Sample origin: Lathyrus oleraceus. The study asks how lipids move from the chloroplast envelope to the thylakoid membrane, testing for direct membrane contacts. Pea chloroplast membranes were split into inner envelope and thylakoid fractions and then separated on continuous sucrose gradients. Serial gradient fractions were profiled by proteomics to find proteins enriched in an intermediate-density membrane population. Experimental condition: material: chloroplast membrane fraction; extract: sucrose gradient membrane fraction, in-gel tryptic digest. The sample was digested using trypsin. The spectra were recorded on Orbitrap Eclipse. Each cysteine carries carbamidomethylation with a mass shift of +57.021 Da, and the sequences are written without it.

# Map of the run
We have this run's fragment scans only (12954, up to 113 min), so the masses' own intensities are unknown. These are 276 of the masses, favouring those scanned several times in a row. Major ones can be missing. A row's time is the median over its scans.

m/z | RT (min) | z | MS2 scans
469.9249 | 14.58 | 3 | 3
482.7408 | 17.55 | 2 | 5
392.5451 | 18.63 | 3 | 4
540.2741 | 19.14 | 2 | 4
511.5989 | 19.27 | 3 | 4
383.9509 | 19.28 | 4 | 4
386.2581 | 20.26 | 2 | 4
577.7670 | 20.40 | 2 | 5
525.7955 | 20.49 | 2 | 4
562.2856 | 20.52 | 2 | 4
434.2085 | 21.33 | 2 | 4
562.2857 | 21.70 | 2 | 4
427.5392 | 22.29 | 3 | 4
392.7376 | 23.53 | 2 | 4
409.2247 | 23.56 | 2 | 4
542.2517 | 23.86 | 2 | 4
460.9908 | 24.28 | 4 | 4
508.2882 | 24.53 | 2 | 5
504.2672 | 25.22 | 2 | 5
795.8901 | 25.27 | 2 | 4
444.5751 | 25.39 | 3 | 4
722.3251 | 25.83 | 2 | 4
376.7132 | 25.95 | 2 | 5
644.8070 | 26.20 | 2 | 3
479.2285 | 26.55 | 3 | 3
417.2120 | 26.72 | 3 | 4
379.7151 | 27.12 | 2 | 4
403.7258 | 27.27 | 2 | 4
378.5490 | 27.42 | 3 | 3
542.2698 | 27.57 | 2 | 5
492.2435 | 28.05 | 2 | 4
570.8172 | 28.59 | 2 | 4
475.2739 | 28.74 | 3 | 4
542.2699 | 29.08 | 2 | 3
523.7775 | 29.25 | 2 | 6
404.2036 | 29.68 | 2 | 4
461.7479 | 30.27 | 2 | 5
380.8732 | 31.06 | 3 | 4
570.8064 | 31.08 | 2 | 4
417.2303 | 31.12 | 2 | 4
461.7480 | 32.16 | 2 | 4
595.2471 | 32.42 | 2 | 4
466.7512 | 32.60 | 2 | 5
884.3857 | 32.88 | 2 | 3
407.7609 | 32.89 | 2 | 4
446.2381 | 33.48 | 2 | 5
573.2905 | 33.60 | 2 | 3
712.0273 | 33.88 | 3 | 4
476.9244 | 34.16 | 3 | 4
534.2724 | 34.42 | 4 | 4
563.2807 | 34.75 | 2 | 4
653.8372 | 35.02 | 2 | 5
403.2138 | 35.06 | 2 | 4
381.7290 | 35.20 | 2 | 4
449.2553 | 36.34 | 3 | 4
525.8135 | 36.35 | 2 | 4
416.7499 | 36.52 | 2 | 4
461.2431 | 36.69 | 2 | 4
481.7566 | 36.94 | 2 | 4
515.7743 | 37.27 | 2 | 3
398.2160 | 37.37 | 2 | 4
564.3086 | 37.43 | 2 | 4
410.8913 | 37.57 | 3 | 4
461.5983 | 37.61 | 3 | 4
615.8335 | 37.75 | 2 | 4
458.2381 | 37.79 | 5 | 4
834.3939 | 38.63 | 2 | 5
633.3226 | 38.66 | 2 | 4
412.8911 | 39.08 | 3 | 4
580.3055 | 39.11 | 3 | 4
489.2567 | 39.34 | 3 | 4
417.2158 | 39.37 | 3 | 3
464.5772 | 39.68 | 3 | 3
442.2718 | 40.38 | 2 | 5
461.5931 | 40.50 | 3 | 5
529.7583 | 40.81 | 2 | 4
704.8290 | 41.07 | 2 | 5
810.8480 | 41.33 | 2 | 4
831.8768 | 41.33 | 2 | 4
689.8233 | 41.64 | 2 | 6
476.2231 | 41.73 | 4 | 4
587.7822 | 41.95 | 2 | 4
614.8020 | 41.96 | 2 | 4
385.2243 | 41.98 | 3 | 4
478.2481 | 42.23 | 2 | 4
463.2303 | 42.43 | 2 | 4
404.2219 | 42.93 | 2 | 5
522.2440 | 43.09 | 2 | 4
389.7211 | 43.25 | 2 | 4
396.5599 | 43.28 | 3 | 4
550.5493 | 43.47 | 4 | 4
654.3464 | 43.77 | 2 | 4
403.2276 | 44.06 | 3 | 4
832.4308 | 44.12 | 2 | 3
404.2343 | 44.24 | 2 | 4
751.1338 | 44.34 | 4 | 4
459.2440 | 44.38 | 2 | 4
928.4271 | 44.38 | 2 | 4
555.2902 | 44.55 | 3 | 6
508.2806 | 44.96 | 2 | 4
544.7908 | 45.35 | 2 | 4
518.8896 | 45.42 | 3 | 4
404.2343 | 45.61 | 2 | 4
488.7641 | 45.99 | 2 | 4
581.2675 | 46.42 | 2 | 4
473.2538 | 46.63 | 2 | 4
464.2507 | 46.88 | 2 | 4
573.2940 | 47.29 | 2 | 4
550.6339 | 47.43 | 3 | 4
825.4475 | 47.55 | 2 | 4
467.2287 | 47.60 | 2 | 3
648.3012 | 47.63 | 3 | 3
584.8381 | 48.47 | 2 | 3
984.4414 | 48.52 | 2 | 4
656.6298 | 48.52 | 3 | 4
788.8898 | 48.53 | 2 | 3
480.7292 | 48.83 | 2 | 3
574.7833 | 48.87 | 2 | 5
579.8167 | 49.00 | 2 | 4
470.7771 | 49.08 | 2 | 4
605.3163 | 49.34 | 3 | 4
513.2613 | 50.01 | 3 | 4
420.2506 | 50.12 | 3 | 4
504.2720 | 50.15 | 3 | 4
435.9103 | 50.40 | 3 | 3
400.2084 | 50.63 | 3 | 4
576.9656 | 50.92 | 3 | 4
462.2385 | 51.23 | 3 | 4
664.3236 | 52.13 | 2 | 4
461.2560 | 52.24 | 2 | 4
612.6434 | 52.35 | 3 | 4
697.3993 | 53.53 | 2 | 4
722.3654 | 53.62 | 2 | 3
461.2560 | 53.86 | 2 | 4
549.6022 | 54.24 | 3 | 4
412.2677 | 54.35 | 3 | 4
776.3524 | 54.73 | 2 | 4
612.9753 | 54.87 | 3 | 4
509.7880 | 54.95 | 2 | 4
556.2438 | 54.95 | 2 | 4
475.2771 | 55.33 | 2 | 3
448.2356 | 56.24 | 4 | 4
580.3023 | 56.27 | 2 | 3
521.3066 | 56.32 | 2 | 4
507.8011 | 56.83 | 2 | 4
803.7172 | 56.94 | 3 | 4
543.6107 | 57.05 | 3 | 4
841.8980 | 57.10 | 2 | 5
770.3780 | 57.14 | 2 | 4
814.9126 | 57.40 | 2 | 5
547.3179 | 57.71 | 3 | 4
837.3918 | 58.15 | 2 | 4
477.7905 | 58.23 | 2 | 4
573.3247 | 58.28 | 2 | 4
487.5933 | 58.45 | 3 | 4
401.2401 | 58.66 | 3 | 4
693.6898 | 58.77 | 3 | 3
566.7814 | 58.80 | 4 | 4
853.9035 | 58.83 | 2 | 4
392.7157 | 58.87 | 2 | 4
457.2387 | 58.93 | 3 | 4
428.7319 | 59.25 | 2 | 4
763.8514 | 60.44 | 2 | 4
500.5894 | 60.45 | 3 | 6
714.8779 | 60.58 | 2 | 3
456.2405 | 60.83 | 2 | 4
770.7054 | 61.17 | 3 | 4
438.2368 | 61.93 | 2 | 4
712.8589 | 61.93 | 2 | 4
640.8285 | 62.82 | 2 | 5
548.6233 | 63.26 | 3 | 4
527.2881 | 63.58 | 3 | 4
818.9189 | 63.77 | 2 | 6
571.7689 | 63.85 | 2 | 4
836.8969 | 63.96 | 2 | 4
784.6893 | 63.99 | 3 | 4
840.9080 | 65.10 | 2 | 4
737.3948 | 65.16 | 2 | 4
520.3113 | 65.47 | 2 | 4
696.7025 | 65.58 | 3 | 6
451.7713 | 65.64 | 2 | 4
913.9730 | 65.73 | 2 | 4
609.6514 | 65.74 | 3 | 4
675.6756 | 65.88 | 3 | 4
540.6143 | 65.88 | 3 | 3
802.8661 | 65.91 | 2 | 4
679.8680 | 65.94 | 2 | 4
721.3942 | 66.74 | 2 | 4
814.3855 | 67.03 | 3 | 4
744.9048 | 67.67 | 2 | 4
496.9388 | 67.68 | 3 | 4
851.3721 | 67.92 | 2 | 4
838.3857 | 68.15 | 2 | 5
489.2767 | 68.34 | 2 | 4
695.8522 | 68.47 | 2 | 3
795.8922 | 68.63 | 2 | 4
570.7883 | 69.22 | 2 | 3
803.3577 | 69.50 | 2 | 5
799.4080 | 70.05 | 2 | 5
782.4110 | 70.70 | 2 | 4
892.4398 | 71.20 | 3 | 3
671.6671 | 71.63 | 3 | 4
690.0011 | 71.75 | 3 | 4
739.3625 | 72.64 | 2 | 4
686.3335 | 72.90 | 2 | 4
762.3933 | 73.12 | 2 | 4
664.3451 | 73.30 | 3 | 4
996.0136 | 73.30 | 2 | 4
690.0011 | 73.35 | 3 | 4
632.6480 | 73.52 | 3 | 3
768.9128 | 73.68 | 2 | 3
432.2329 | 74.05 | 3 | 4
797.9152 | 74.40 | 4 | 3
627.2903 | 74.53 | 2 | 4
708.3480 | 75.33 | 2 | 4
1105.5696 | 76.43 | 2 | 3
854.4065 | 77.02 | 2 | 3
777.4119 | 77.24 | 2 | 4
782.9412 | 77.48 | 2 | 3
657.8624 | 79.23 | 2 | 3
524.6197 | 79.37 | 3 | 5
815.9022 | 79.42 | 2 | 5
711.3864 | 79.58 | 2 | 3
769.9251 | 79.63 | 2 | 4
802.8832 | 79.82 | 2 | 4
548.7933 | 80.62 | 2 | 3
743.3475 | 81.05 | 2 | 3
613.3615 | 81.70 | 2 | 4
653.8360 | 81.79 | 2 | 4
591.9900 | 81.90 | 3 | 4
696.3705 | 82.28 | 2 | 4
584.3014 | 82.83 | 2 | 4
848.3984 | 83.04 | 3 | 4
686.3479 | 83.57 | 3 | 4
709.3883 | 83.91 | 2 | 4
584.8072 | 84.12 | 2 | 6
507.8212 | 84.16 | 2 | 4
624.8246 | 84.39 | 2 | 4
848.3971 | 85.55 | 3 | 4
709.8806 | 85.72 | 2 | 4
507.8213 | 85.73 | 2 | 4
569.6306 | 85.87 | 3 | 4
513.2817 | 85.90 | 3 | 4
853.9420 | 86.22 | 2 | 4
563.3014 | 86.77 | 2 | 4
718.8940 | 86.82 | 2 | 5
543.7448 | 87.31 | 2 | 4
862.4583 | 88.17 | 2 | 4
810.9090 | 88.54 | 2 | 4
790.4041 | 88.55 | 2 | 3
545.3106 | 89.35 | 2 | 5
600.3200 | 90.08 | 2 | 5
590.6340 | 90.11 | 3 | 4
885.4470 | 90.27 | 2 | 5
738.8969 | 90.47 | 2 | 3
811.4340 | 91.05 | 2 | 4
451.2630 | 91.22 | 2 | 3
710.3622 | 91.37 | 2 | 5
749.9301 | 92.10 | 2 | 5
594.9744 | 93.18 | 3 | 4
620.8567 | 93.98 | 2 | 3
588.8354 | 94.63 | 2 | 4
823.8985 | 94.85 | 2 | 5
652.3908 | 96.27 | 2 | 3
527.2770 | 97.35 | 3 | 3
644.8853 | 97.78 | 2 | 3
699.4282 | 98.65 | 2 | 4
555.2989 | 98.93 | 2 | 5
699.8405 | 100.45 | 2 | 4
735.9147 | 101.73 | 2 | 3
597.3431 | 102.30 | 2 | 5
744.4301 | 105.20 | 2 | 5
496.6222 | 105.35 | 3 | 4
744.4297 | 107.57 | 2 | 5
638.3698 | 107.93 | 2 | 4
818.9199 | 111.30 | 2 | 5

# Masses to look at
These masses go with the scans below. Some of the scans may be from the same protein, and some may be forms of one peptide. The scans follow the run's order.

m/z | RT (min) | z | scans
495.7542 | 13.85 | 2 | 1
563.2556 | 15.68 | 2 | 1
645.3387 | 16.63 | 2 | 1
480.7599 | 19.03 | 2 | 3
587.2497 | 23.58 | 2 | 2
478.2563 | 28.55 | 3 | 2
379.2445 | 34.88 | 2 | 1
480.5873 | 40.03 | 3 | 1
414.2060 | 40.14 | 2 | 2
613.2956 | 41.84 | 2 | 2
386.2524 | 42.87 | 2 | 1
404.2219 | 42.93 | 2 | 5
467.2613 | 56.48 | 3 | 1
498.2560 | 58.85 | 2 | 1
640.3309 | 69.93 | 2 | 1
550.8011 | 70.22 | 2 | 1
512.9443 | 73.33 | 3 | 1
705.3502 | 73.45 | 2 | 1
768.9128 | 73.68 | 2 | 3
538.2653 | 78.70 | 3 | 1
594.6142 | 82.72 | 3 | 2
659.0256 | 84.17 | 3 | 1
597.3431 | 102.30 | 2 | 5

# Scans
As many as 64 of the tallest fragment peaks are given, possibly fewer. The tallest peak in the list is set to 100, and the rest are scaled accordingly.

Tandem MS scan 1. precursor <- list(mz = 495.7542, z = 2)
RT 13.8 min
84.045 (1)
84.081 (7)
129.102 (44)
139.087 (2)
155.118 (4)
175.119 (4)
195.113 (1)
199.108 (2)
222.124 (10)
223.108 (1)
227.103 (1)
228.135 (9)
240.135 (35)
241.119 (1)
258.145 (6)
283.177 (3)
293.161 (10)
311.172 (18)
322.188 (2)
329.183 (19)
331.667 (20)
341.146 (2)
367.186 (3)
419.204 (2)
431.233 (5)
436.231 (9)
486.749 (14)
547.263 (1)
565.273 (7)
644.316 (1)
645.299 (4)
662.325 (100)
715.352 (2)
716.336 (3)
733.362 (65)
Labelled peaks: 175.12 [y_1] | 322.19 [y_2] | 436.23 [y_3] | 565.27 [y_4] | 662.33 [y_5] | 331.67 [y_5²⁺] | 733.36 [y_6] | 367.19 [y_6²⁺] | 431.23 [y_7²⁺] | 258.15 [b_2] | 329.18 [b_3] | 419.20 [y_3-NH3] | 547.26 [y_4-H2O] | 644.32 [y_5-H2O] | 645.30 [y_5-NH3] | 715.35 [y_6-H2O] | 716.34 [y_6-NH3] | 240.14 [b_2-H2O] | 241.12 [b_2-NH3] | 311.17 [b_3-H2O] | 486.75 [p-H2O²⁺] | 199.11 [int(PE-CO)] | 227.10 [int(PE)] | 341.15 [int(PEN)] | 84.05 [immonium E-H2O] | 84.08 [immonium K-NH3]
Best match: EKAPENFR
Confidence in the match: 99%
From: Ferredoxin--NADP reductase, leaf isozyme, chloroplastic (PETH, P10933)

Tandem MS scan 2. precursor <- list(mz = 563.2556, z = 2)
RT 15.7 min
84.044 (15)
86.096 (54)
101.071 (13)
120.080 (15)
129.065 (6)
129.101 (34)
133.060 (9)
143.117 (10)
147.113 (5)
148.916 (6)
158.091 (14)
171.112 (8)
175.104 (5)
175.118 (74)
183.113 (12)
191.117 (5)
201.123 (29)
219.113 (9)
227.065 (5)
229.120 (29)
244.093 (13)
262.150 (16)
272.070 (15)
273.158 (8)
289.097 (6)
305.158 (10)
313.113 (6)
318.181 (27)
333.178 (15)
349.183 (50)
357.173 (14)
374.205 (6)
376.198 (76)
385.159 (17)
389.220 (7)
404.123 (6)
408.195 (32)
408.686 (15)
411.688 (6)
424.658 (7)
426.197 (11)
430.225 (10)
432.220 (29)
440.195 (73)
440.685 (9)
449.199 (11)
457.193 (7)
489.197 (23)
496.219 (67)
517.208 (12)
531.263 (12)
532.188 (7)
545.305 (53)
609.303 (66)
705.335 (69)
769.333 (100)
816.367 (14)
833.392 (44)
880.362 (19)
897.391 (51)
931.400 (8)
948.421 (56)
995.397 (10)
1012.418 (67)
Labelled peaks: 175.12 [y_1] | 262.15 [y_2] | 349.18 [y_3] | 496.22 [y_4] | 609.30 [y_5] | 305.16 [y_5²⁺] | 769.33 [y_6] | 897.39 [y_7] | 449.20 [y_7²⁺] | 1012.42 [y_8] | 229.12 [b_2] | 357.17 [b_3] | 517.21 [b_4] | 158.09 [y_1-NH3] | 432.22 [y_4-CH4SO] | 545.31 [y_5-CH4SO] | 705.34 [y_6-CH4SO] | 833.39 [y_7-CH4SO] | 880.36 [y_7-NH3] | 440.20 [y_7-H2O²⁺] | 440.69 [y_7-NH3²⁺] | 948.42 [y_8-CH4SO] | 995.40 [y_8-NH3] | 201.12 [a_2] | 244.09 [int(DQ)] | 289.10 [int(QC)] | 404.12 [int(DQC)] | 84.04 [immonium Q-NH3] | 86.10 [immonium L/I] | 101.07 [immonium Q]
Best match: IDQCIM[+15.9949]SSR
Confidence in the match: 99%
From: DNA-directed RNA polymerase subunit beta' (rpoC1, A0A0F6NFZ7)

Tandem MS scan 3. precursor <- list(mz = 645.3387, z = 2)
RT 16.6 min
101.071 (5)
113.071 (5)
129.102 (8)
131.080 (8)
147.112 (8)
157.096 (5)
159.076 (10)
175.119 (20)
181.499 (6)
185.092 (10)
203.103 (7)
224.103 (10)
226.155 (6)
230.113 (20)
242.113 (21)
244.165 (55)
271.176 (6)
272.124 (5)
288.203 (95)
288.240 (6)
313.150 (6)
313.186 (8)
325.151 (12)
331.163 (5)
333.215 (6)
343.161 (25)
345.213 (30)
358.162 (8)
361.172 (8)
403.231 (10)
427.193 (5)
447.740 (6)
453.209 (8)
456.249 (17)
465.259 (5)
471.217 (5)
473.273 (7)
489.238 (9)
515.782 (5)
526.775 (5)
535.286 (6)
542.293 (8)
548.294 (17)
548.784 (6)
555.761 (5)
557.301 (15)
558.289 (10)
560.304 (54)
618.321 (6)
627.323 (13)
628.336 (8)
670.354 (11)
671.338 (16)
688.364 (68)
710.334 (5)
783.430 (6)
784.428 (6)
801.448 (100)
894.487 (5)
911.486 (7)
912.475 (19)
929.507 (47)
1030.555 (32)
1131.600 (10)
Labelled peaks: 147.11 [y_1] | 244.17 [y_2] | 345.21 [y_3] | 473.27 [y_4] | 560.30 [y_5] | 688.36 [y_6] | 801.45 [y_7] | 929.51 [y_8] | 465.26 [y_8²⁺] | 1030.56 [y_9] | 515.78 [y_9²⁺] | 1131.60 [y_10] | 159.08 [b_2] | 361.17 [b_4] | 129.10 [y_1-H2O] | 226.16 [y_2-H2O] | 456.25 [y_4-NH3] | 542.29 [y_5-H2O] | 670.35 [y_6-H2O] | 671.34 [y_6-NH3] | 783.43 [y_7-H2O] | 784.43 [y_7-NH3] | 912.48 [y_8-NH3] | 557.30 [y_10-H2O²⁺] | 242.11 [b_3-H2O] | 343.16 [b_4-H2O] | 471.22 [b_5-H2O] | 131.08 [a_2] | 185.09 [int(TT-H2O)] | 203.10 [int(TT)] | 230.11 [int(TQ)] | 313.15 [int(TTQ-H2O)] | 331.16 [int(TTQ)] | 101.07 [immonium Q]
Best match: ASTTQLQSQTPK
Confidence in the match: 99%
From: Fructokinase-like 1 (KIW84_076637, A0A9D5A3R4)

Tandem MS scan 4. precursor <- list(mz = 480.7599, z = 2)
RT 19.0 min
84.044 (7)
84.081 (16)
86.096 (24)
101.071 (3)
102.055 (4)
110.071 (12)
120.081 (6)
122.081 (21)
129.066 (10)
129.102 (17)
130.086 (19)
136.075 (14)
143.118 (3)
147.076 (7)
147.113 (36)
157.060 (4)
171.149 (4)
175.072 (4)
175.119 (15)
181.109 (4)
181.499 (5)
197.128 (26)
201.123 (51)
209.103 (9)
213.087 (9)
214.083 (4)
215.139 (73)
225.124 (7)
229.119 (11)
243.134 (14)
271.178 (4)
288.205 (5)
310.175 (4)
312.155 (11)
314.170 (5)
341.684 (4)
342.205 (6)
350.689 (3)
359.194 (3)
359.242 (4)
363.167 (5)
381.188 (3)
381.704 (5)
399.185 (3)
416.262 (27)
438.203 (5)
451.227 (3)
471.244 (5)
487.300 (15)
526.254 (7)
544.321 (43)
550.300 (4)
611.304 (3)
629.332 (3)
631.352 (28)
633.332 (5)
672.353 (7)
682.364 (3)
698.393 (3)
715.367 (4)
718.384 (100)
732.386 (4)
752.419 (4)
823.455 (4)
Labelled peaks: 175.12 [y_1] | 288.21 [y_2] | 359.24 [y_3] | 416.26 [y_4] | 487.30 [y_5] | 544.32 [y_6] | 631.35 [y_7] | 718.38 [y_8] | 243.13 [b_2] | 271.18 [y_2-NH3] | 350.69 [y_8-H2O²⁺] | 225.12 [b_2-H2O] | 312.16 [b_3-H2O] | 399.19 [b_4-H2O] | 102.06 [a_1] | 215.14 [a_2] | 101.07 [int(GA-CO)] | 129.07 [int(GA)] | 147.08 [int(SS-CO)] | 157.06 [int(SS-H2O)] | 175.07 [int(SS)] | 201.12 [int(IS)] | 84.04 [immonium E-H2O] | 86.10 [immonium L/I]
Best match: EISSGAGAIR
Confidence in the match: 99%
From: DNA-directed RNA polymerase subunit beta' (rpoC1, A0A0F6NFZ7)

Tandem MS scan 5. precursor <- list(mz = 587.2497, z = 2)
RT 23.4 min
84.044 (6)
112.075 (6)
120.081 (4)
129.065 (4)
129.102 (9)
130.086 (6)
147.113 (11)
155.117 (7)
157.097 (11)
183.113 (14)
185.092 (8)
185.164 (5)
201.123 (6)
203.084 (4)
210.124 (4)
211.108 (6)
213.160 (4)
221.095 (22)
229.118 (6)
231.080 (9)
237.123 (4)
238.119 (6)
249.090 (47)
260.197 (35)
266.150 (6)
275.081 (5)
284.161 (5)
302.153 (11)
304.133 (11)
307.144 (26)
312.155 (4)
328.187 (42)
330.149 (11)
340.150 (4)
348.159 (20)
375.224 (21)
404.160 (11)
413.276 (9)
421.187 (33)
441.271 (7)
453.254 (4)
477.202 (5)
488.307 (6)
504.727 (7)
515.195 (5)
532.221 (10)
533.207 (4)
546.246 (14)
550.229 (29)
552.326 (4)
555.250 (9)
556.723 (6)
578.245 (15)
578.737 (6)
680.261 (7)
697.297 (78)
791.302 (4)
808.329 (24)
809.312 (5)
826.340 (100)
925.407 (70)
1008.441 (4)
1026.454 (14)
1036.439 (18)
Labelled peaks: 147.11 [y_1] | 307.14 [y_2] | 421.19 [y_3] | 550.23 [y_4] | 697.30 [y_5] | 826.34 [y_6] | 925.41 [y_7] | 1026.45 [y_8] | 249.09 [b_2] | 348.16 [b_3] | 477.20 [b_4] | 129.10 [y_1-H2O] | 130.09 [y_1-NH3] | 404.16 [y_3-NH3] | 532.22 [y_4-H2O] | 533.21 [y_4-NH3] | 340.15 [y_5-H2O²⁺] | 808.33 [y_6-H2O] | 809.31 [y_6-NH3] | 1008.44 [y_8-H2O] | 504.73 [y_8-H2O²⁺] | 185.09 [b_2-CH4SO] | 231.08 [b_2-H2O] | 284.16 [b_3-CH4SO] | 330.15 [b_3-H2O] | 221.10 [a_2] | 555.25 [p-CH4SO²⁺] | 578.25 [p-H2O²⁺] | 578.74 [p-NH3²⁺] | 183.11 [int(TV-H2O)] | 201.12 [int(TV)] | 211.11 [int(VE-H2O)] | 229.12 [int(VE)] | 275.08 [int(NC)] | 84.04 [immonium E-H2O] | 120.08 [immonium F]
Best match: M[+15.9949]TVEFENCK
Confidence in the match: 99%
From: RuBisCO large subunit-binding protein subunit beta, chloroplastic (P08927)

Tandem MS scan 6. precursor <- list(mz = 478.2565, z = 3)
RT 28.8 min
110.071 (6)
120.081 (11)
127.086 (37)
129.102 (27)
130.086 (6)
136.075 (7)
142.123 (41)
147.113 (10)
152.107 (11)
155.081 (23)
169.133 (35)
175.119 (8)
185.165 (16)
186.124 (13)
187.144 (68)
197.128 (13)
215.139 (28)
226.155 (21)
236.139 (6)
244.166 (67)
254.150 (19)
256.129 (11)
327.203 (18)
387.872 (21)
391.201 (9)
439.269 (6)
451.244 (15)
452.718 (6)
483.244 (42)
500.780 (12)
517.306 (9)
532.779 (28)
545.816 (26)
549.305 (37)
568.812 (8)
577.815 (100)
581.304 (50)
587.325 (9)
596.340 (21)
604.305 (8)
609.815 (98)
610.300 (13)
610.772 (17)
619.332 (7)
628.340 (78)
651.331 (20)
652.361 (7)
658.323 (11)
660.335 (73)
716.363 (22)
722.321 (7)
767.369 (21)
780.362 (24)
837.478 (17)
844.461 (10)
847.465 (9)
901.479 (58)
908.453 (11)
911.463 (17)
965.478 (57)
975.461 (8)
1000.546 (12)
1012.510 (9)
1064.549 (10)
Labelled peaks: 147.11 [y_1] | 244.17 [y_2] | 391.20 [y_3] | 780.36 [y_6] | 908.45 [y_7] | 965.48 [y_8] | 483.24 [y_8²⁺] | 1064.55 [y_9] | 532.78 [y_9²⁺] | 581.30 [y_10²⁺] | 387.87 [y_10³⁺] | 609.82 [y_11²⁺] | 660.34 [y_12²⁺] | 215.14 [b_2] | 327.20 [b_7²⁺] | 129.10 [y_1-H2O] | 130.09 [y_1-NH3] | 226.16 [y_2-H2O] | 587.33 [y_5-CH4SO] | 716.36 [y_6-CH4SO] | 844.46 [y_7-CH4SO] | 901.48 [y_8-CH4SO] | 451.24 [y_8-CH4SO²⁺] | 1000.55 [y_9-CH4SO] | 500.78 [y_9-CH4SO²⁺] | 549.31 [y_10-CH4SO²⁺] | 577.82 [y_11-CH4SO²⁺] | 628.34 [y_12-CH4SO²⁺] | 197.13 [b_2-H2O] | 254.15 [b_3-H2O] | 911.46 [b_9-H2O] | 187.14 [a_2] | 127.09 [int(GP-CO)] | 155.08 [int(GP)] | 186.12 [int(GK)] | 256.13 [int(TGP)] | 658.32 [int(PVGKEM[+15.9949])]
Best match: ITGPVGKEM[+15.9949]LM[+15.9949]PK
Confidence in the match: 99%
From: Ferredoxin--NADP reductase, leaf isozyme, chloroplastic (PETH, P10933)

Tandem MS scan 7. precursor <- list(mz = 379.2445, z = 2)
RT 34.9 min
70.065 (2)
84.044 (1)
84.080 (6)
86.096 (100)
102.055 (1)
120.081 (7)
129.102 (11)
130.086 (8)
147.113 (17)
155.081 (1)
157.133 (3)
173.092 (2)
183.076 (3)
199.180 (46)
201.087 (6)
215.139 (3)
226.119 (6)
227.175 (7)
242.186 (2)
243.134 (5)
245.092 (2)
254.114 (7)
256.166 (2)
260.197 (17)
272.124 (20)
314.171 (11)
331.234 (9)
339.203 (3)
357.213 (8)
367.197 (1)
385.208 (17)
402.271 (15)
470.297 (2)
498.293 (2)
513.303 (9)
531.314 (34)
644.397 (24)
Labelled peaks: 147.11 [y_1] | 260.20 [y_2] | 331.23 [y_3] | 402.27 [y_4] | 531.31 [y_5] | 644.40 [y_6] | 227.18 [b_2] | 498.29 [b_5] | 129.10 [y_1-H2O] | 130.09 [y_1-NH3] | 242.19 [y_2-H2O] | 513.30 [y_5-H2O] | 199.18 [a_2] | 470.30 [a_5] | 173.09 [int(EA-CO)] | 183.08 [int(EA-H2O)] | 201.09 [int(EA)] | 215.14 [int(LE-CO)] | 243.13 [int(LE)] | 254.11 [int(EAA-H2O)] | 256.17 [int(AAI)] | 272.12 [int(EAA)] | 314.17 [int(LEA)] | 385.21 [int(LEAA)] | 84.04 [immonium E-H2O] | 84.08 [immonium K-NH3] | 86.10 [immonium L/I] | 102.06 [immonium E]
Best match: LLEAAIK
Confidence in the match: 99%
From: Protein PLASTID TRANSCRIPTIONALLY ACTIVE 14 (KIW84_014193, A0A9D5BM73)

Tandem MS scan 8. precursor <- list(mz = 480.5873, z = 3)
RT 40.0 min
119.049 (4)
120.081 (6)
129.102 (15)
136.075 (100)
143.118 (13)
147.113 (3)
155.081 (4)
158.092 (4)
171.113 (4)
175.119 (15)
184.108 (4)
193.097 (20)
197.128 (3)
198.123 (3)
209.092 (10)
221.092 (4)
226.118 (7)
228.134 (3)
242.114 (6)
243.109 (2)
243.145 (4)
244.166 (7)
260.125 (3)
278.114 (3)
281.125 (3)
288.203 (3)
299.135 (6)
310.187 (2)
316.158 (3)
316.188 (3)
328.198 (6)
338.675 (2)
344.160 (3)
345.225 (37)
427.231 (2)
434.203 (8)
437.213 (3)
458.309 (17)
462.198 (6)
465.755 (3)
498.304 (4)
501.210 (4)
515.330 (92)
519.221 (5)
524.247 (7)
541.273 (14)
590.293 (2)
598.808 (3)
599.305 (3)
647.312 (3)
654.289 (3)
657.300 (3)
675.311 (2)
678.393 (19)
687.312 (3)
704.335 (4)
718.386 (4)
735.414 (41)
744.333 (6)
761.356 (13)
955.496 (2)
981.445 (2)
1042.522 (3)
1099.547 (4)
Labelled peaks: -
Best match: none found
A peptide near this m/z would explain some peaks: NKPGSGYGYGLGIR, 3+, precursor 480.25. Ions: 175.12 [y_1] | 243.15 [b_2] | 288.20 [y_2] | 345.23 [y_3] | 458.31 [y_4] | 515.33 [y_5] | 541.27 [b_6] | 678.39 [y_6] | 704.34 [b_7] | 735.41 [y_7] | 761.36 [b_8] | 955.50 [y_9] | 981.45 [b_10] | 1099.55 [y_11]

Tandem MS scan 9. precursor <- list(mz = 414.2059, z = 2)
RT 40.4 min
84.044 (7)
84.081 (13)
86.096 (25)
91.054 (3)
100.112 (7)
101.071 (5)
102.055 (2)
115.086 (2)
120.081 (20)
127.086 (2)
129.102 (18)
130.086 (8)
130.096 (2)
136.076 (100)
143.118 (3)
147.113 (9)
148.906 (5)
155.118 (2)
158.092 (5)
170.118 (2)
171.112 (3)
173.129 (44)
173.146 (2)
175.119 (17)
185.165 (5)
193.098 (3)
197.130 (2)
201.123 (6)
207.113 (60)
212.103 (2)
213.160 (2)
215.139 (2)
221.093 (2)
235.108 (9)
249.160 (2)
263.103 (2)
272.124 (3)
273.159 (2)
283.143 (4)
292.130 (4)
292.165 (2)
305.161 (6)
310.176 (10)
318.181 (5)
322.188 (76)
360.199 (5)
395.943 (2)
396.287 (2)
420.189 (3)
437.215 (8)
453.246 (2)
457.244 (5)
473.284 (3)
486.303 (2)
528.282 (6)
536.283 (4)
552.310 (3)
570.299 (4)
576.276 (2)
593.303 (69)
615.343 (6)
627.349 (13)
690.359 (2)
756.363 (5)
Labelled peaks: 175.12 [y_1] | 322.19 [y_2] | 437.22 [y_3] | 536.28 [y_4] | 593.30 [y_5] | 756.36 [y_6] | 235.11 [b_2] | 292.13 [b_3] | 158.09 [y_1-NH3] | 305.16 [y_2-NH3] | 420.19 [y_3-NH3] | 576.28 [y_5-NH3] | 207.11 [a_2] | 193.10 [int(YG-CO)] | 221.09 [int(YG)] | 263.10 [int(DF)] | 272.12 [int(GVD)] | 120.08 [immonium F] | 136.08 [immonium Y]
Best match: AYGVDFR
Confidence in the match: 99%
From: Protein PLASTID TRANSCRIPTIONALLY ACTIVE 14 (KIW84_014193, A0A9D5BM73)

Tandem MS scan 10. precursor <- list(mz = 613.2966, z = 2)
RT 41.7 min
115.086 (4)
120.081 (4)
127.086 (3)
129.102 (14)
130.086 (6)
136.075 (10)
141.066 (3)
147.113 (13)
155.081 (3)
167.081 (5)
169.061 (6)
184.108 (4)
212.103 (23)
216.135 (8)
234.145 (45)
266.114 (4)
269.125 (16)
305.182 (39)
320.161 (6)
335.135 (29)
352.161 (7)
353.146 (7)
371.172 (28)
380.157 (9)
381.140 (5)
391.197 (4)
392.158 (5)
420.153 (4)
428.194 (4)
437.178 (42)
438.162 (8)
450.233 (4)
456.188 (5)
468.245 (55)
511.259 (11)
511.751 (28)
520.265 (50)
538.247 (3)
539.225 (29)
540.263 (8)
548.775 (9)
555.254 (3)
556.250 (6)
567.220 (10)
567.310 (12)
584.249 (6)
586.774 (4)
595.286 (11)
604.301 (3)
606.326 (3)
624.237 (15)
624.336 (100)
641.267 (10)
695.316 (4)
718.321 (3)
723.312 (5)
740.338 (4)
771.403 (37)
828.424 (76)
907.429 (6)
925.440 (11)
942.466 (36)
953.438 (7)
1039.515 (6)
Labelled peaks: 147.11 [y_1] | 234.15 [y_2] | 305.18 [y_3] | 468.25 [y_4] | 567.31 [y_5] | 624.34 [y_6] | 771.40 [y_7] | 828.42 [y_8] | 942.47 [y_9] | 1039.52 [y_10] | 520.27 [y_10²⁺] | 548.78 [y_11²⁺] | 129.10 [y_1-H2O] | 130.09 [y_1-NH3] | 216.14 [y_2-H2O] | 450.23 [y_4-H2O] | 606.33 [y_6-H2O] | 925.44 [y_9-NH3] | 511.26 [y_10-H2O²⁺] | 511.75 [y_10-NH3²⁺] | 540.26 [y_11-NH3²⁺] | 169.06 [b_2-H2O] | 266.11 [b_3-H2O] | 380.16 [b_4-H2O] | 381.14 [b_4-NH3] | 437.18 [b_5-H2O] | 438.16 [b_5-NH3] | 584.25 [b_6-H2O] | 641.27 [b_7-H2O] | 740.34 [b_8-H2O] | 127.09 [int(GP-CO)] | 155.08 [int(GP)] | 184.11 [int(PN-CO)] | 212.10 [int(PN)] | 269.13 [int(GPN)] | 320.16 [int(GVY)] | 391.20 [int(GVYA)] | 120.08 [immonium F] | 136.08 [immonium Y]
Best match: EGPNGFGVYASK
Confidence in the match: 99%
From: Protein PLASTID TRANSCRIPTIONALLY ACTIVE 14 (KIW84_014193, A0A9D5BM73)

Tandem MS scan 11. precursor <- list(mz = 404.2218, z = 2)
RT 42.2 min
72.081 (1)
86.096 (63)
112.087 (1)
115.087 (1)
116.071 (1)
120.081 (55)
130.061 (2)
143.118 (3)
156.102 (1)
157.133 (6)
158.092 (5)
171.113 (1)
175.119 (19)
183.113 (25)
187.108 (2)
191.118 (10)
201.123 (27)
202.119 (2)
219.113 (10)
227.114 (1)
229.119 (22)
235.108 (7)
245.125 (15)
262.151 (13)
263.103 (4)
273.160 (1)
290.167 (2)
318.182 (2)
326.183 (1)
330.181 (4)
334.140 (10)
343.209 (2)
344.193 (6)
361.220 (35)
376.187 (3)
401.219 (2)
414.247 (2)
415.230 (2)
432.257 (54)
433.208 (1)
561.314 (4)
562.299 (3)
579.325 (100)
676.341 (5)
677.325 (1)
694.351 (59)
Labelled peaks: 175.12 [y_1] | 262.15 [y_2] | 361.22 [y_3] | 432.26 [y_4] | 579.33 [y_5] | 290.17 [y_5²⁺] | 694.35 [y_6] | 229.12 [b_2] | 376.19 [b_3] | 158.09 [y_1-NH3] | 245.13 [y_2-NH3] | 343.21 [y_3-H2O] | 344.19 [y_3-NH3] | 414.25 [y_4-H2O] | 415.23 [y_4-NH3] | 561.31 [y_5-H2O] | 562.30 [y_5-NH3] | 676.34 [y_6-H2O] | 677.33 [y_6-NH3] | 201.12 [a_2] | 143.12 [int(AV-CO)] | 171.11 [int(AV)] | 187.11 [int(VS)] | 191.12 [int(FA-CO)] | 219.11 [int(FA)] | 235.11 [int(DF-CO)] | 263.10 [int(DF)] | 318.18 [int(FAV)] | 334.14 [int(DFA)] | 433.21 [int(DFAV)] | 72.08 [immonium V] | 86.10 [immonium L/I] | 112.09 [immonium R-NH3] | 120.08 [immonium F]
Best match: LDFAVSR
Confidence in the match: 99%
From: Ferredoxin--NADP reductase, leaf isozyme, chloroplastic (PETH, P10933)

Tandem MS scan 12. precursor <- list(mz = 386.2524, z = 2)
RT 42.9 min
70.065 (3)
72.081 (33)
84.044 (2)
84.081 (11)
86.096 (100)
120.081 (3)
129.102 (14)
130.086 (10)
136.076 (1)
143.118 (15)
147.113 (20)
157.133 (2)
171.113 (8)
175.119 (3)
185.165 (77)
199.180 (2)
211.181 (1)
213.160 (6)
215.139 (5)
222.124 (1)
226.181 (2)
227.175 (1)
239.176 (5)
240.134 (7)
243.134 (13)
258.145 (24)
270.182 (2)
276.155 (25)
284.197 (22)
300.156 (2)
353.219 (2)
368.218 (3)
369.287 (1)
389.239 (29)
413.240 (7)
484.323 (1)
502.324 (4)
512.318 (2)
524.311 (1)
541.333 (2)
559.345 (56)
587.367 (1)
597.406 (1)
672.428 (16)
Labelled peaks: 147.11 [y_1] | 276.16 [y_2] | 389.24 [y_3] | 502.32 [y_4] | 559.35 [y_5] | 672.43 [y_6] | 213.16 [b_2] | 270.18 [b_3] | 129.10 [y_1-H2O] | 130.09 [y_1-NH3] | 258.15 [y_2-H2O] | 541.33 [y_5-H2O] | 185.17 [a_2] | 143.12 [int(IG-CO)] | 171.11 [int(IG)] | 199.18 [int(IL-CO)] | 215.14 [int(LE-CO)] | 227.18 [int(IL)] | 243.13 [int(LE)] | 284.20 [int(IGI)] | 413.24 [int(GILE)] | 72.08 [immonium V] | 84.04 [immonium E-H2O] | 84.08 [immonium K-NH3] | 86.10 [immonium L/I]
Best match: VIGILEK
Confidence in the match: 90%
From: Bifunctional monothiol glutaredoxin-S16 (KIW84_076692, A0A9D4VYI3)

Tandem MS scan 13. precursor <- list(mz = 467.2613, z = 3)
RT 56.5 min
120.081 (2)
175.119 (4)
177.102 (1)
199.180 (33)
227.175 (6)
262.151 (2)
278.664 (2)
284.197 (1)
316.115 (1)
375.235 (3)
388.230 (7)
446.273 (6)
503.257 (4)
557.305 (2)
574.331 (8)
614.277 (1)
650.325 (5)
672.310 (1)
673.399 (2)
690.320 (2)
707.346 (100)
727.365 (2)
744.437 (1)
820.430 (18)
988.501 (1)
Labelled peaks: -
Best match: no peptide assigned
A peptide near this m/z would explain some peaks: IIGFDNVR, 2+, precursor 467.26. Ions: 175.12 [y_1] | 227.18 [b_2] | 284.20 [b_3] | 388.23 [y_3] | 503.26 [y_4] | 650.33 [y_5] | 707.35 [y_6] | 820.43 [y_7]

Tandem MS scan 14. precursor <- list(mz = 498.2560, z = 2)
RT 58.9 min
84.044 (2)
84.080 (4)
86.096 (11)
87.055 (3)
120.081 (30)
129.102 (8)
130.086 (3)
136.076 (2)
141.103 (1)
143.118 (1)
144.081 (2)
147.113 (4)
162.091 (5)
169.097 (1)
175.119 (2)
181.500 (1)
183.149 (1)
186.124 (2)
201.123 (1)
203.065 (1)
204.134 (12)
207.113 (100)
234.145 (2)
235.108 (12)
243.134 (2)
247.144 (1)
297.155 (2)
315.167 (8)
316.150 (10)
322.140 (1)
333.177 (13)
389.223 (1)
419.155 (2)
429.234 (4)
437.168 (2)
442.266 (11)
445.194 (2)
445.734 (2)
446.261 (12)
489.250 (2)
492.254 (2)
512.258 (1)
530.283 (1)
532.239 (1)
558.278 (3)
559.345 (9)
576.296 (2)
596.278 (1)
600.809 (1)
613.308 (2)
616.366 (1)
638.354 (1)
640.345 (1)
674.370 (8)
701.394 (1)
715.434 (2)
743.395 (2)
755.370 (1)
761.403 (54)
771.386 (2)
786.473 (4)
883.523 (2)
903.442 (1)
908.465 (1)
Labelled peaks: 147.11 [y_1] | 204.13 [y_2] | 333.18 [y_3] | 446.26 [y_4] | 559.35 [y_5] | 674.37 [y_6] | 761.40 [y_7] | 908.47 [y_8] | 235.11 [b_2] | 322.14 [b_3] | 437.17 [b_4] | 129.10 [y_1-H2O] | 130.09 [y_1-NH3] | 186.12 [y_2-H2O] | 315.17 [y_3-H2O] | 316.15 [y_3-NH3] | 429.23 [y_4-NH3] | 743.40 [y_7-H2O] | 445.73 [y_8-H2O²⁺] | 419.16 [b_4-H2O] | 532.24 [b_5-H2O] | 207.11 [a_2] | 489.25 [p-H2O²⁺] | 203.07 [int(SD)] | 243.13 [int(IE)] | 84.04 [immonium E-H2O] | 84.08 [immonium K-NH3] | 86.10 [immonium L/I] | 120.08 [immonium F]
Best match: SFSDIIEGK
Confidence in the match: 99%
From: DNA-directed RNA polymerase subunit beta' (rpoC1, A0A0F6NFZ7)
Probably co-isolated: IPAVQELVK, 2+, precursor 498.81. Ions: 616.37 [y_5] | 638.35 [b_6] | 715.43 [y_6] | 786.47 [y_7] | 883.52 [y_8]

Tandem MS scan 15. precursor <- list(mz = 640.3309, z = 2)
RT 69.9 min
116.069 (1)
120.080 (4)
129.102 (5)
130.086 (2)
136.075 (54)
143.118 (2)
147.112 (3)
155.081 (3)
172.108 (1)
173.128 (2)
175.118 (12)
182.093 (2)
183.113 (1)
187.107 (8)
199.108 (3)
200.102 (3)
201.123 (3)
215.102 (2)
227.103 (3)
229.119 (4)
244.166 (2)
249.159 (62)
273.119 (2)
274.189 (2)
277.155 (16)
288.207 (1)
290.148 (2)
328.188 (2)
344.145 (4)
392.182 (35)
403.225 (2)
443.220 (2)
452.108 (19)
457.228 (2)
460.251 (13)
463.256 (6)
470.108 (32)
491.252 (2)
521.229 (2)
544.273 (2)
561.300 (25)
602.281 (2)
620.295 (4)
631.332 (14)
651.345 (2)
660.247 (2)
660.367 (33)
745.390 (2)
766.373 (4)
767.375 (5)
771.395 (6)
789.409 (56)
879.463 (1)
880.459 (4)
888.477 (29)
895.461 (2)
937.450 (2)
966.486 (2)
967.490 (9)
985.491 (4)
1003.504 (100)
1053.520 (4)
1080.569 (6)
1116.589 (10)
Labelled peaks: 175.12 [y_1] | 290.15 [y_2] | 403.23 [y_3] | 460.25 [y_4] | 561.30 [y_5] | 660.37 [y_6] | 789.41 [y_7] | 888.48 [y_8] | 1003.50 [y_9] | 1116.59 [y_10] | 277.16 [b_2] | 392.18 [b_3] | 491.25 [b_4] | 620.30 [b_5] | 273.12 [y_2-NH3] | 443.22 [y_4-NH3] | 544.27 [y_5-NH3] | 771.40 [y_7-H2O] | 985.49 [y_9-H2O] | 602.28 [b_5-H2O] | 249.16 [a_2] | 463.26 [a_4] | 173.13 [int(VT-CO)] | 183.11 [int(VT-H2O)] | 187.11 [int(DV-CO)] | 201.12 [int(VT)] | 215.10 [int(DV)] | 229.12 [int(LD)] | 328.19 [int(LDV)] | 344.15 [int(DVE)] | 457.23 [int(LDVE)] | 136.08 [immonium Y]
Best match: YLDVEVTGLDR
Confidence in the match: 99%
From: Peptide deformylase (KIW84_077053, A0A9D4VZQ5)

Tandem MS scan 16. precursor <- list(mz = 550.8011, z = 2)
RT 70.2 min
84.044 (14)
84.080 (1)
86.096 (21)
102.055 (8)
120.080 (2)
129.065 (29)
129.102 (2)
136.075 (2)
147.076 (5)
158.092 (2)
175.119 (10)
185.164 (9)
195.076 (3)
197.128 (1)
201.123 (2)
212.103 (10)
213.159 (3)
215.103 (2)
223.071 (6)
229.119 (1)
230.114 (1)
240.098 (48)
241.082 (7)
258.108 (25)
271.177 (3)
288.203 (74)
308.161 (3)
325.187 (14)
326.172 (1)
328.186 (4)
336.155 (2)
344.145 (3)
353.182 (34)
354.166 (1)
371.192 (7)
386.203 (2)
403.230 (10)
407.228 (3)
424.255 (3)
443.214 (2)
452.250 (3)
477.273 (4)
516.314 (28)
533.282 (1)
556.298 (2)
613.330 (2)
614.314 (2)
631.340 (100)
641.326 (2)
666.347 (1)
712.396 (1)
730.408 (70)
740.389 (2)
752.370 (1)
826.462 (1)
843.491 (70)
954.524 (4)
Labelled peaks: 175.12 [y_1] | 288.20 [y_2] | 403.23 [y_3] | 516.31 [y_4] | 631.34 [y_5] | 730.41 [y_6] | 843.49 [y_7] | 258.11 [b_2] | 371.19 [b_3] | 158.09 [y_1-NH3] | 271.18 [y_2-NH3] | 386.20 [y_3-NH3] | 613.33 [y_5-H2O] | 614.31 [y_5-NH3] | 712.40 [y_6-H2O] | 826.46 [y_7-NH3] | 954.52 [y_8-NH3] | 477.27 [y_8-H2O²⁺] | 240.10 [b_2-H2O] | 241.08 [b_2-NH3] | 353.18 [b_3-H2O] | 354.17 [b_3-NH3] | 452.25 [b_4-H2O] | 102.06 [a_1] | 230.11 [a_2] | 185.16 [int(LV-CO)] | 201.12 [int(DL-CO)] | 213.16 [int(LV)] | 215.10 [int(VD)] | 229.12 [int(DL)] | 328.19 [int(LVD)] | 344.15 [int(DLD)] | 443.21 [int(VDLD)] | 84.04 [immonium E-H2O] | 86.10 [immonium L/I]
Best match: EQLVDLDLR
Confidence in the match: 99%
From: DNA-directed RNA polymerase subunit beta' (rpoC1, A0A0F6NFZ7)

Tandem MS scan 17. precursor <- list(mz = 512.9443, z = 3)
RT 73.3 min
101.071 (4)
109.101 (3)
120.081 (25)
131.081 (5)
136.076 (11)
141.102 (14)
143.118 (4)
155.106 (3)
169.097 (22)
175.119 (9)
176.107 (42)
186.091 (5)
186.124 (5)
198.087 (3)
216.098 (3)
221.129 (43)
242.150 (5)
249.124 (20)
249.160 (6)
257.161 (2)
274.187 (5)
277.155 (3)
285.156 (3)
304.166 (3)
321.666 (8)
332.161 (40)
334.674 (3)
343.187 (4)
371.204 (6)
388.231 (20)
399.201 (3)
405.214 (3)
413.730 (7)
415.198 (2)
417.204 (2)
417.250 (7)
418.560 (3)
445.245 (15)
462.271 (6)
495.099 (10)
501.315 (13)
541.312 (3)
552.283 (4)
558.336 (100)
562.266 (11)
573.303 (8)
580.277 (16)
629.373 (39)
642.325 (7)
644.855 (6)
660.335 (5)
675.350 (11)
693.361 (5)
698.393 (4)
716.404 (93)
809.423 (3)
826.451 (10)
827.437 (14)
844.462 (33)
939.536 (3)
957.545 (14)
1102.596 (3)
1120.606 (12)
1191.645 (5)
Labelled peaks: 175.12 [y_1] | 274.19 [y_2] | 388.23 [y_3] | 501.32 [y_4] | 558.34 [y_5] | 629.37 [y_6] | 716.40 [y_7] | 844.46 [y_8] | 957.55 [y_9] | 1120.61 [y_10] | 1191.65 [y_11] | 644.86 [y_12²⁺] | 249.12 [b_2] | 580.28 [b_5] | 693.36 [b_6] | 257.16 [y_2-NH3] | 371.20 [y_3-NH3] | 541.31 [y_5-NH3] | 698.39 [y_7-H2O] | 826.45 [y_8-H2O] | 827.44 [y_8-NH3] | 413.73 [y_8-H2O²⁺] | 939.54 [y_9-H2O] | 1102.60 [y_10-H2O] | 399.20 [b_4-H2O] | 562.27 [b_5-H2O] | 675.35 [b_6-H2O] | 221.13 [a_2] | 552.28 [a_5] | 141.10 [int(PA-CO)] | 169.10 [int(PA)] | 198.09 [int(QS-H2O)] | 216.10 [int(QS)] | 242.15 [int(LQ)] | 249.16 [int(YL-CO)] | 277.16 [int(YL)] | 285.16 [int(GLN)] | 332.16 [int(PAY)] | 405.21 [int(YLQ)] | 445.25 [int(PAYL)] | 573.30 [int(PAYLQ)] | 660.34 [int(PAYLQS)] | 101.07 [immonium Q] | 120.08 [immonium F] | 136.08 [immonium Y]
Best match: FTPAYLQSAGLNVR
Confidence in the match: 99%
From: Chloroplast phosphoenolpyruvate/phosphate translocator (KIW84_053379, A4UTS3)

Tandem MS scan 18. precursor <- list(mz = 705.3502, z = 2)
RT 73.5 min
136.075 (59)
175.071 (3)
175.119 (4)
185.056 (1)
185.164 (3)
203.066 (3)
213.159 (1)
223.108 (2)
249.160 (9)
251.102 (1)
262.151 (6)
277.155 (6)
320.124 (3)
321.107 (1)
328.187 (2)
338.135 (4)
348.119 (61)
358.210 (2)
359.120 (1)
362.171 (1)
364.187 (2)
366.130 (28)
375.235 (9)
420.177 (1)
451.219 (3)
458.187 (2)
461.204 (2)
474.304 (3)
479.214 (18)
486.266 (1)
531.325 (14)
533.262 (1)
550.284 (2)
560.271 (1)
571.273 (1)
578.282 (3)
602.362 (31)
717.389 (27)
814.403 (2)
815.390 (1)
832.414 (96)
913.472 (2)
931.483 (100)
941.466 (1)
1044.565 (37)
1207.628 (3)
Labelled peaks: 175.12 [y_1] | 262.15 [y_2] | 375.24 [y_3] | 474.30 [y_4] | 531.33 [y_5] | 602.36 [y_6] | 717.39 [y_7] | 832.41 [y_8] | 931.48 [y_9] | 1044.57 [y_10] | 1207.63 [y_11] | 203.07 [b_2] | 366.13 [b_3] | 479.21 [b_4] | 578.28 [b_5] | 358.21 [y_3-NH3] | 814.40 [y_8-H2O] | 815.39 [y_8-NH3] | 913.47 [y_9-H2O] | 185.06 [b_2-H2O] | 348.12 [b_3-H2O] | 461.20 [b_4-H2O] | 560.27 [b_5-H2O] | 175.07 [a_2] | 338.14 [a_3] | 451.22 [a_4] | 550.28 [a_5] | 185.16 [int(LV-CO)] | 213.16 [int(LV)] | 223.11 [int(SY-CO)] | 249.16 [int(YL-CO)] | 251.10 [int(SY)] | 277.16 [int(YL)] | 328.19 [int(LVD)] | 359.12 [int(DDAG)] | 364.19 [int(SYL)] | 136.08 [immonium Y]
Best match: DSYLVDDAGVLSR
Confidence in the match: 99%
From: TPM domain-containing protein (KIW84_064017, A0A9D4WBK9)

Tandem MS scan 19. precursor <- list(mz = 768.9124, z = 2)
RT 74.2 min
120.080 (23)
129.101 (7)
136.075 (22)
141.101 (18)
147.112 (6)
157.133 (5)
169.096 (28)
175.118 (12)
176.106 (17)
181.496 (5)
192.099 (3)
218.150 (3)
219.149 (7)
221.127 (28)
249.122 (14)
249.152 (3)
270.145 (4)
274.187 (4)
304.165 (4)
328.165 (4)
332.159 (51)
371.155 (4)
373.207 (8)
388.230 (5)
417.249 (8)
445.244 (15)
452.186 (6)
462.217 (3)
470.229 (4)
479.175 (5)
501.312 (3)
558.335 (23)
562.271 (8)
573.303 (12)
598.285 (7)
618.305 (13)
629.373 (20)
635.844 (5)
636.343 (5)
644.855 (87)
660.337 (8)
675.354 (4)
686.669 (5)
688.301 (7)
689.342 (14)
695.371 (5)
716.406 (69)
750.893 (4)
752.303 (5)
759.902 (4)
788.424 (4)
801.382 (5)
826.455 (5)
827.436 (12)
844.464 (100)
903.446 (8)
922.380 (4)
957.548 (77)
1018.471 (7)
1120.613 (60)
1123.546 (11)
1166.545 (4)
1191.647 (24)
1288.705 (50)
The same neutral mass as scan 17, at another charge. Shared peaks include scan 17's y_5, y_6, y_7, y_8, y_9, y_10, y_11 and y_12²⁺.
Labelled peaks: 175.12 [y_1] | 274.19 [y_2] | 388.23 [y_3] | 501.31 [y_4] | 558.34 [y_5] | 629.37 [y_6] | 716.41 [y_7] | 844.46 [y_8] | 957.55 [y_9] | 1120.61 [y_10] | 1191.65 [y_11] | 1288.71 [y_12] | 644.86 [y_12²⁺] | 695.37 [y_13²⁺] | 249.12 [b_2] | 826.46 [y_8-H2O] | 827.44 [y_8-NH3] | 635.84 [y_12-H2O²⁺] | 636.34 [y_12-NH3²⁺] | 328.17 [b_3-H2O] | 562.27 [b_5-H2O] | 675.35 [b_6-H2O] | 221.13 [a_2] | 759.90 [p-H2O²⁺] | 141.10 [int(PA-CO)] | 169.10 [int(PA)] | 270.15 [int(TPA)] | 332.16 [int(PAY)] | 445.24 [int(PAYL)] | 573.30 [int(PAYLQ)] | 660.34 [int(PAYLQS)] | 120.08 [immonium F] | 136.08 [immonium Y]
Best match: FTPAYLQSAGLNVR
Confidence in the match: 99%
From: Chloroplast phosphoenolpyruvate/phosphate translocator (KIW84_053379, A4UTS3)

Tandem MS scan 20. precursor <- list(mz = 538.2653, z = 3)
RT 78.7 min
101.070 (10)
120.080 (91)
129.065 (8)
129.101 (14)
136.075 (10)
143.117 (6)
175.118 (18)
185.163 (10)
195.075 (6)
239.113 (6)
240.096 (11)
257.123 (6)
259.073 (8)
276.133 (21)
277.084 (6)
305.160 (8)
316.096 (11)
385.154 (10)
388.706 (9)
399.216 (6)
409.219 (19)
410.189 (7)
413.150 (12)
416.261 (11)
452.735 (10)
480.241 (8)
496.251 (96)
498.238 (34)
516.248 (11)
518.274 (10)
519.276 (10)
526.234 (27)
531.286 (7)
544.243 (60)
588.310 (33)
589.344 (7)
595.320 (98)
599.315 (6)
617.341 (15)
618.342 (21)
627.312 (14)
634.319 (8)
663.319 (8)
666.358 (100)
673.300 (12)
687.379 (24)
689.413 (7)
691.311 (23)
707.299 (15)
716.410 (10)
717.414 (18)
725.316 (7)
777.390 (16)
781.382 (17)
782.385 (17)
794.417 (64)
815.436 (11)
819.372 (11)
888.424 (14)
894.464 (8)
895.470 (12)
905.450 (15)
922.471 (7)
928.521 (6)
Labelled peaks: 175.12 [y_1] | 409.22 [y_3] | 496.25 [y_4] | 595.32 [y_5] | 666.36 [y_6] | 794.42 [y_7] | 922.47 [y_8] | 277.08 [b_2] | 544.24 [b_5] | 691.31 [b_6] | 819.37 [b_7] | 305.16 [y_2-NH3] | 777.39 [y_7-NH3] | 388.71 [y_7-H2O²⁺] | 905.45 [y_8-NH3] | 452.74 [y_8-H2O²⁺] | 259.07 [b_2-H2O] | 316.10 [b_3-H2O] | 413.15 [b_4-H2O] | 526.23 [b_5-H2O] | 627.31 [b_6-CH4SO] | 673.30 [b_6-H2O] | 516.25 [a_5] | 663.32 [a_6] | 257.12 [int(QQ)] | 276.13 [int(FQ)] | 101.07 [immonium Q] | 120.08 [immonium F]
Best match: EM[+15.9949]GPLFQQAVSSFR
Confidence in the match: 99%
From: PsbP domain-containing protein 5 (KIW84_050957, A0A9D5AFB2)

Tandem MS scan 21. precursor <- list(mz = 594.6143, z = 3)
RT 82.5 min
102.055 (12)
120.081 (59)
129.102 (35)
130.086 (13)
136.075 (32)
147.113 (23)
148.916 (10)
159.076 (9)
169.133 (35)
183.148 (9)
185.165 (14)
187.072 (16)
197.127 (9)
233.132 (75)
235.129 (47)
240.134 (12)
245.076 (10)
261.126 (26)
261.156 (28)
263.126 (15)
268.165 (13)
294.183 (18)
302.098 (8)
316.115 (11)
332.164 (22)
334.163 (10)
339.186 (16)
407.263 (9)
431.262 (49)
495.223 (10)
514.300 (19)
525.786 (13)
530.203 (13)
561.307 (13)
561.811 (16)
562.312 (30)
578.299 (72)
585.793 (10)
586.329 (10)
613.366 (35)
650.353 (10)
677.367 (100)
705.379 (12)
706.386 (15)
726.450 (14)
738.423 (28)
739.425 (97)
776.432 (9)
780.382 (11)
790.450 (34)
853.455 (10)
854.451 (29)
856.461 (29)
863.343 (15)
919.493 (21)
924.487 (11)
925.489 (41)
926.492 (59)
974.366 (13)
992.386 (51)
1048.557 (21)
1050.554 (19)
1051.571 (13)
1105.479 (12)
Labelled peaks: 147.11 [y_1] | 261.16 [y_2] | 431.26 [y_4] | 578.30 [y_5] | 677.37 [y_6] | 339.19 [y_6²⁺] | 790.45 [y_7] | 919.49 [y_8] | 863.34 [b_8] | 992.39 [b_9] | 1105.48 [b_10] | 130.09 [y_1-NH3] | 514.30 [y_5-CH4SO] | 613.37 [y_6-CH4SO] | 726.45 [y_7-CH4SO] | 974.37 [b_9-H2O] | 129.10 [a_2] | 302.10 [int(GED)] | 316.12 [int(GEE)] | 102.06 [immonium E] | 120.08 [immonium F]
Best match: VGEDEFGEEIVM[+15.9949]GLNK
Confidence in the match: 99%
From: Fructokinase-like 1 (KIW84_076637, A0A9D5A3R4)

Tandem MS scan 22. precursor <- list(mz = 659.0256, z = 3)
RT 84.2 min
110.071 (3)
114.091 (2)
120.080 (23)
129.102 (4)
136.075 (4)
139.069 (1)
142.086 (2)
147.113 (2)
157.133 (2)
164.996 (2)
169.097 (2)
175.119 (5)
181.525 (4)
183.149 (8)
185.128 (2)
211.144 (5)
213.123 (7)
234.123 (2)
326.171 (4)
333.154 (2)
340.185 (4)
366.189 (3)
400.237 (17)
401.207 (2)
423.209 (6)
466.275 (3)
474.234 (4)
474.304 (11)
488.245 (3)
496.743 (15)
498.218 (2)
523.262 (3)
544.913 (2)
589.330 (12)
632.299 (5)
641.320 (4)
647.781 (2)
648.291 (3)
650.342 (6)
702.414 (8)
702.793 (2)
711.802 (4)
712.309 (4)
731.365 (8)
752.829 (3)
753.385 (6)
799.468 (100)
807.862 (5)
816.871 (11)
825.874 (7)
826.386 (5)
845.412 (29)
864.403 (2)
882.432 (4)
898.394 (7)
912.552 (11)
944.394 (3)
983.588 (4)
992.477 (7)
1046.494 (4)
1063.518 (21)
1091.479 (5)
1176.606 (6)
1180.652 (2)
Labelled peaks: 175.12 [y_1] | 474.30 [y_4] | 589.33 [y_5] | 702.41 [y_6] | 799.47 [y_7] | 400.24 [y_7²⁺] | 912.55 [y_8] | 983.59 [y_9] | 488.25 [b_6] | 632.30 [b_8] | 731.37 [b_9] | 366.19 [b_9²⁺] | 845.41 [b_10] | 423.21 [b_10²⁺] | 992.48 [b_11] | 496.74 [b_11²⁺] | 1063.52 [b_12] | 1176.61 [b_13] | 169.10 [b_2-NH3] | 1046.49 [b_12-NH3] | 157.13 [int(AI-CO)] | 183.15 [int(IP-CO)] | 185.13 [int(AI)] | 211.14 [int(IP)] | 326.17 [int(PID)] | 333.15 [int(NFA)] | 120.08 [immonium F]
Best match: KGSGASSGVNFAIPIDSVIR
Confidence in the match: 99%
From: Protease Do-like 5 (KIW84_015113, A0A9D5BPN0)

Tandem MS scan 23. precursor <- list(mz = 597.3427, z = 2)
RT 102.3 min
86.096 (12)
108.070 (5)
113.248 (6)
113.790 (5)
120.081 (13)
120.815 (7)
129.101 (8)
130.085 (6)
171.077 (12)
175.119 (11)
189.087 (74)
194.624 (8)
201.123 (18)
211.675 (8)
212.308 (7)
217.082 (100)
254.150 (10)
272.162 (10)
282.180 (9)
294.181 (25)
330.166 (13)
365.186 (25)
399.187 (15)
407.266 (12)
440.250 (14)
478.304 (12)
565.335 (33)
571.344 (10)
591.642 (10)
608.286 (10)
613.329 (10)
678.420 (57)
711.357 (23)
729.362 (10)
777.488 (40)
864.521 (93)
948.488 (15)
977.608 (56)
Labelled peaks: 294.18 [y_2] | 407.27 [y_3] | 478.30 [y_4] | 565.34 [y_5] | 678.42 [y_6] | 777.49 [y_7] | 864.52 [y_8] | 977.61 [y_9] | 217.08 [b_2] | 330.17 [b_3] | 129.10 [y_1-H2O] | 130.09 [y_1-NH3] | 399.19 [b_4-H2O] | 189.09 [a_2] | 201.12 [int(LS)] | 254.15 [int(LSA-H2O)] | 272.16 [int(LSA)] | 86.10 [immonium L/I] | 120.08 [immonium F]
Best match: SELSVLSAIFK
Confidence in the match: 99%
From: Single-stranded DNA-binding protein WHY1, chloroplastic (KIW84_043919, A0A9D4XJA7)

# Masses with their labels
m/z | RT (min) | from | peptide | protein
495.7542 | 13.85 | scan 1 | EKAPENFR | PETH
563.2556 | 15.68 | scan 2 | IDQCIM[+15.9949]SSR | rpoC1
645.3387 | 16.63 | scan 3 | ASTTQLQSQTPK | Fructokinase-like 1 (A0A9D5A3R4)
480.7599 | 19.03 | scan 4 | EISSGAGAIR | rpoC1
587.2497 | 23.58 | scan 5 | M[+15.9949]TVEFENCK | RuBisCO large subunit-binding protein subunit beta, chloroplastic (P08927)
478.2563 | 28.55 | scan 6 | ITGPVGKEM[+15.9949]LM[+15.9949]PK | PETH
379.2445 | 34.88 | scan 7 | LLEAAIK | Protein PLASTID TRANSCRIPTIONALLY ACTIVE 14 (A0A9D5BM73)
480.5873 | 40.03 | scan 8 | unknown | -
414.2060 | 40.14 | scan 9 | AYGVDFR | Protein PLASTID TRANSCRIPTIONALLY ACTIVE 14 (A0A9D5BM73)
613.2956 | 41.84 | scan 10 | EGPNGFGVYASK | Protein PLASTID TRANSCRIPTIONALLY ACTIVE 14 (A0A9D5BM73)
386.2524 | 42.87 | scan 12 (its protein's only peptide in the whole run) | VIGILEK | Bifunctional monothiol glutaredoxin-S16 (A0A9D4VYI3) (rests on one peptide)
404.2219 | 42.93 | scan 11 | LDFAVSR | PETH
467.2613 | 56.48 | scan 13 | unknown | -
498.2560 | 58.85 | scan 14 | SFSDIIEGK | rpoC1
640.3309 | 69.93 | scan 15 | YLDVEVTGLDR | Peptide deformylase (A0A9D4VZQ5)
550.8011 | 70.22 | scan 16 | EQLVDLDLR | rpoC1
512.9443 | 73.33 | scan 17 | FTPAYLQSAGLNVR | Chloroplast phosphoenolpyruvate/phosphate translocator (A4UTS3)
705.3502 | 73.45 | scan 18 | DSYLVDDAGVLSR | TPM domain-containing protein (A0A9D4WBK9)
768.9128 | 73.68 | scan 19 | FTPAYLQSAGLNVR | Chloroplast phosphoenolpyruvate/phosphate translocator (A4UTS3)
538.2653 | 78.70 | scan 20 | EM[+15.9949]GPLFQQAVSSFR | PsbP domain-containing protein 5 (A0A9D5AFB2)
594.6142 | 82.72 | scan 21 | VGEDEFGEEIVM[+15.9949]GLNK | Fructokinase-like 1 (A0A9D5A3R4)
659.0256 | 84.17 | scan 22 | KGSGASSGVNFAIPIDSVIR | Protease Do-like 5 (A0A9D5BPN0)
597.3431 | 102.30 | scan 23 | SELSVLSAIFK | Single-stranded DNA-binding protein WHY1, chloroplastic (A0A9D4XJA7)

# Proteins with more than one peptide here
- Scans 1, 6 and 11: 3 peptides of Ferredoxin--NADP reductase, leaf isozyme, chloroplastic (PETH, P10933). These scans cover residues 193-205 and 267-281 of its 360 residues.
- Scans 2, 4, 14 and 16: 4 peptides of DNA-directed RNA polymerase subunit beta' (rpoC1, A0A0F6NFZ7). These scans cover residues 195-213, 358-366 and 616-624 of its 688 residues.
- Scans 3 and 21: 2 peptides of Fructokinase-like 1 (KIW84_076637, A0A9D5A3R4). These scans cover residues 43-54 and 164-179 of its 464 residues.
- Scans 7, 9 and 10: 3 peptides of Protein PLASTID TRANSCRIPTIONALLY ACTIVE 14 (KIW84_014193, A0A9D5BM73). These scans cover residues 88-106 and 451-457 of its 482 residues.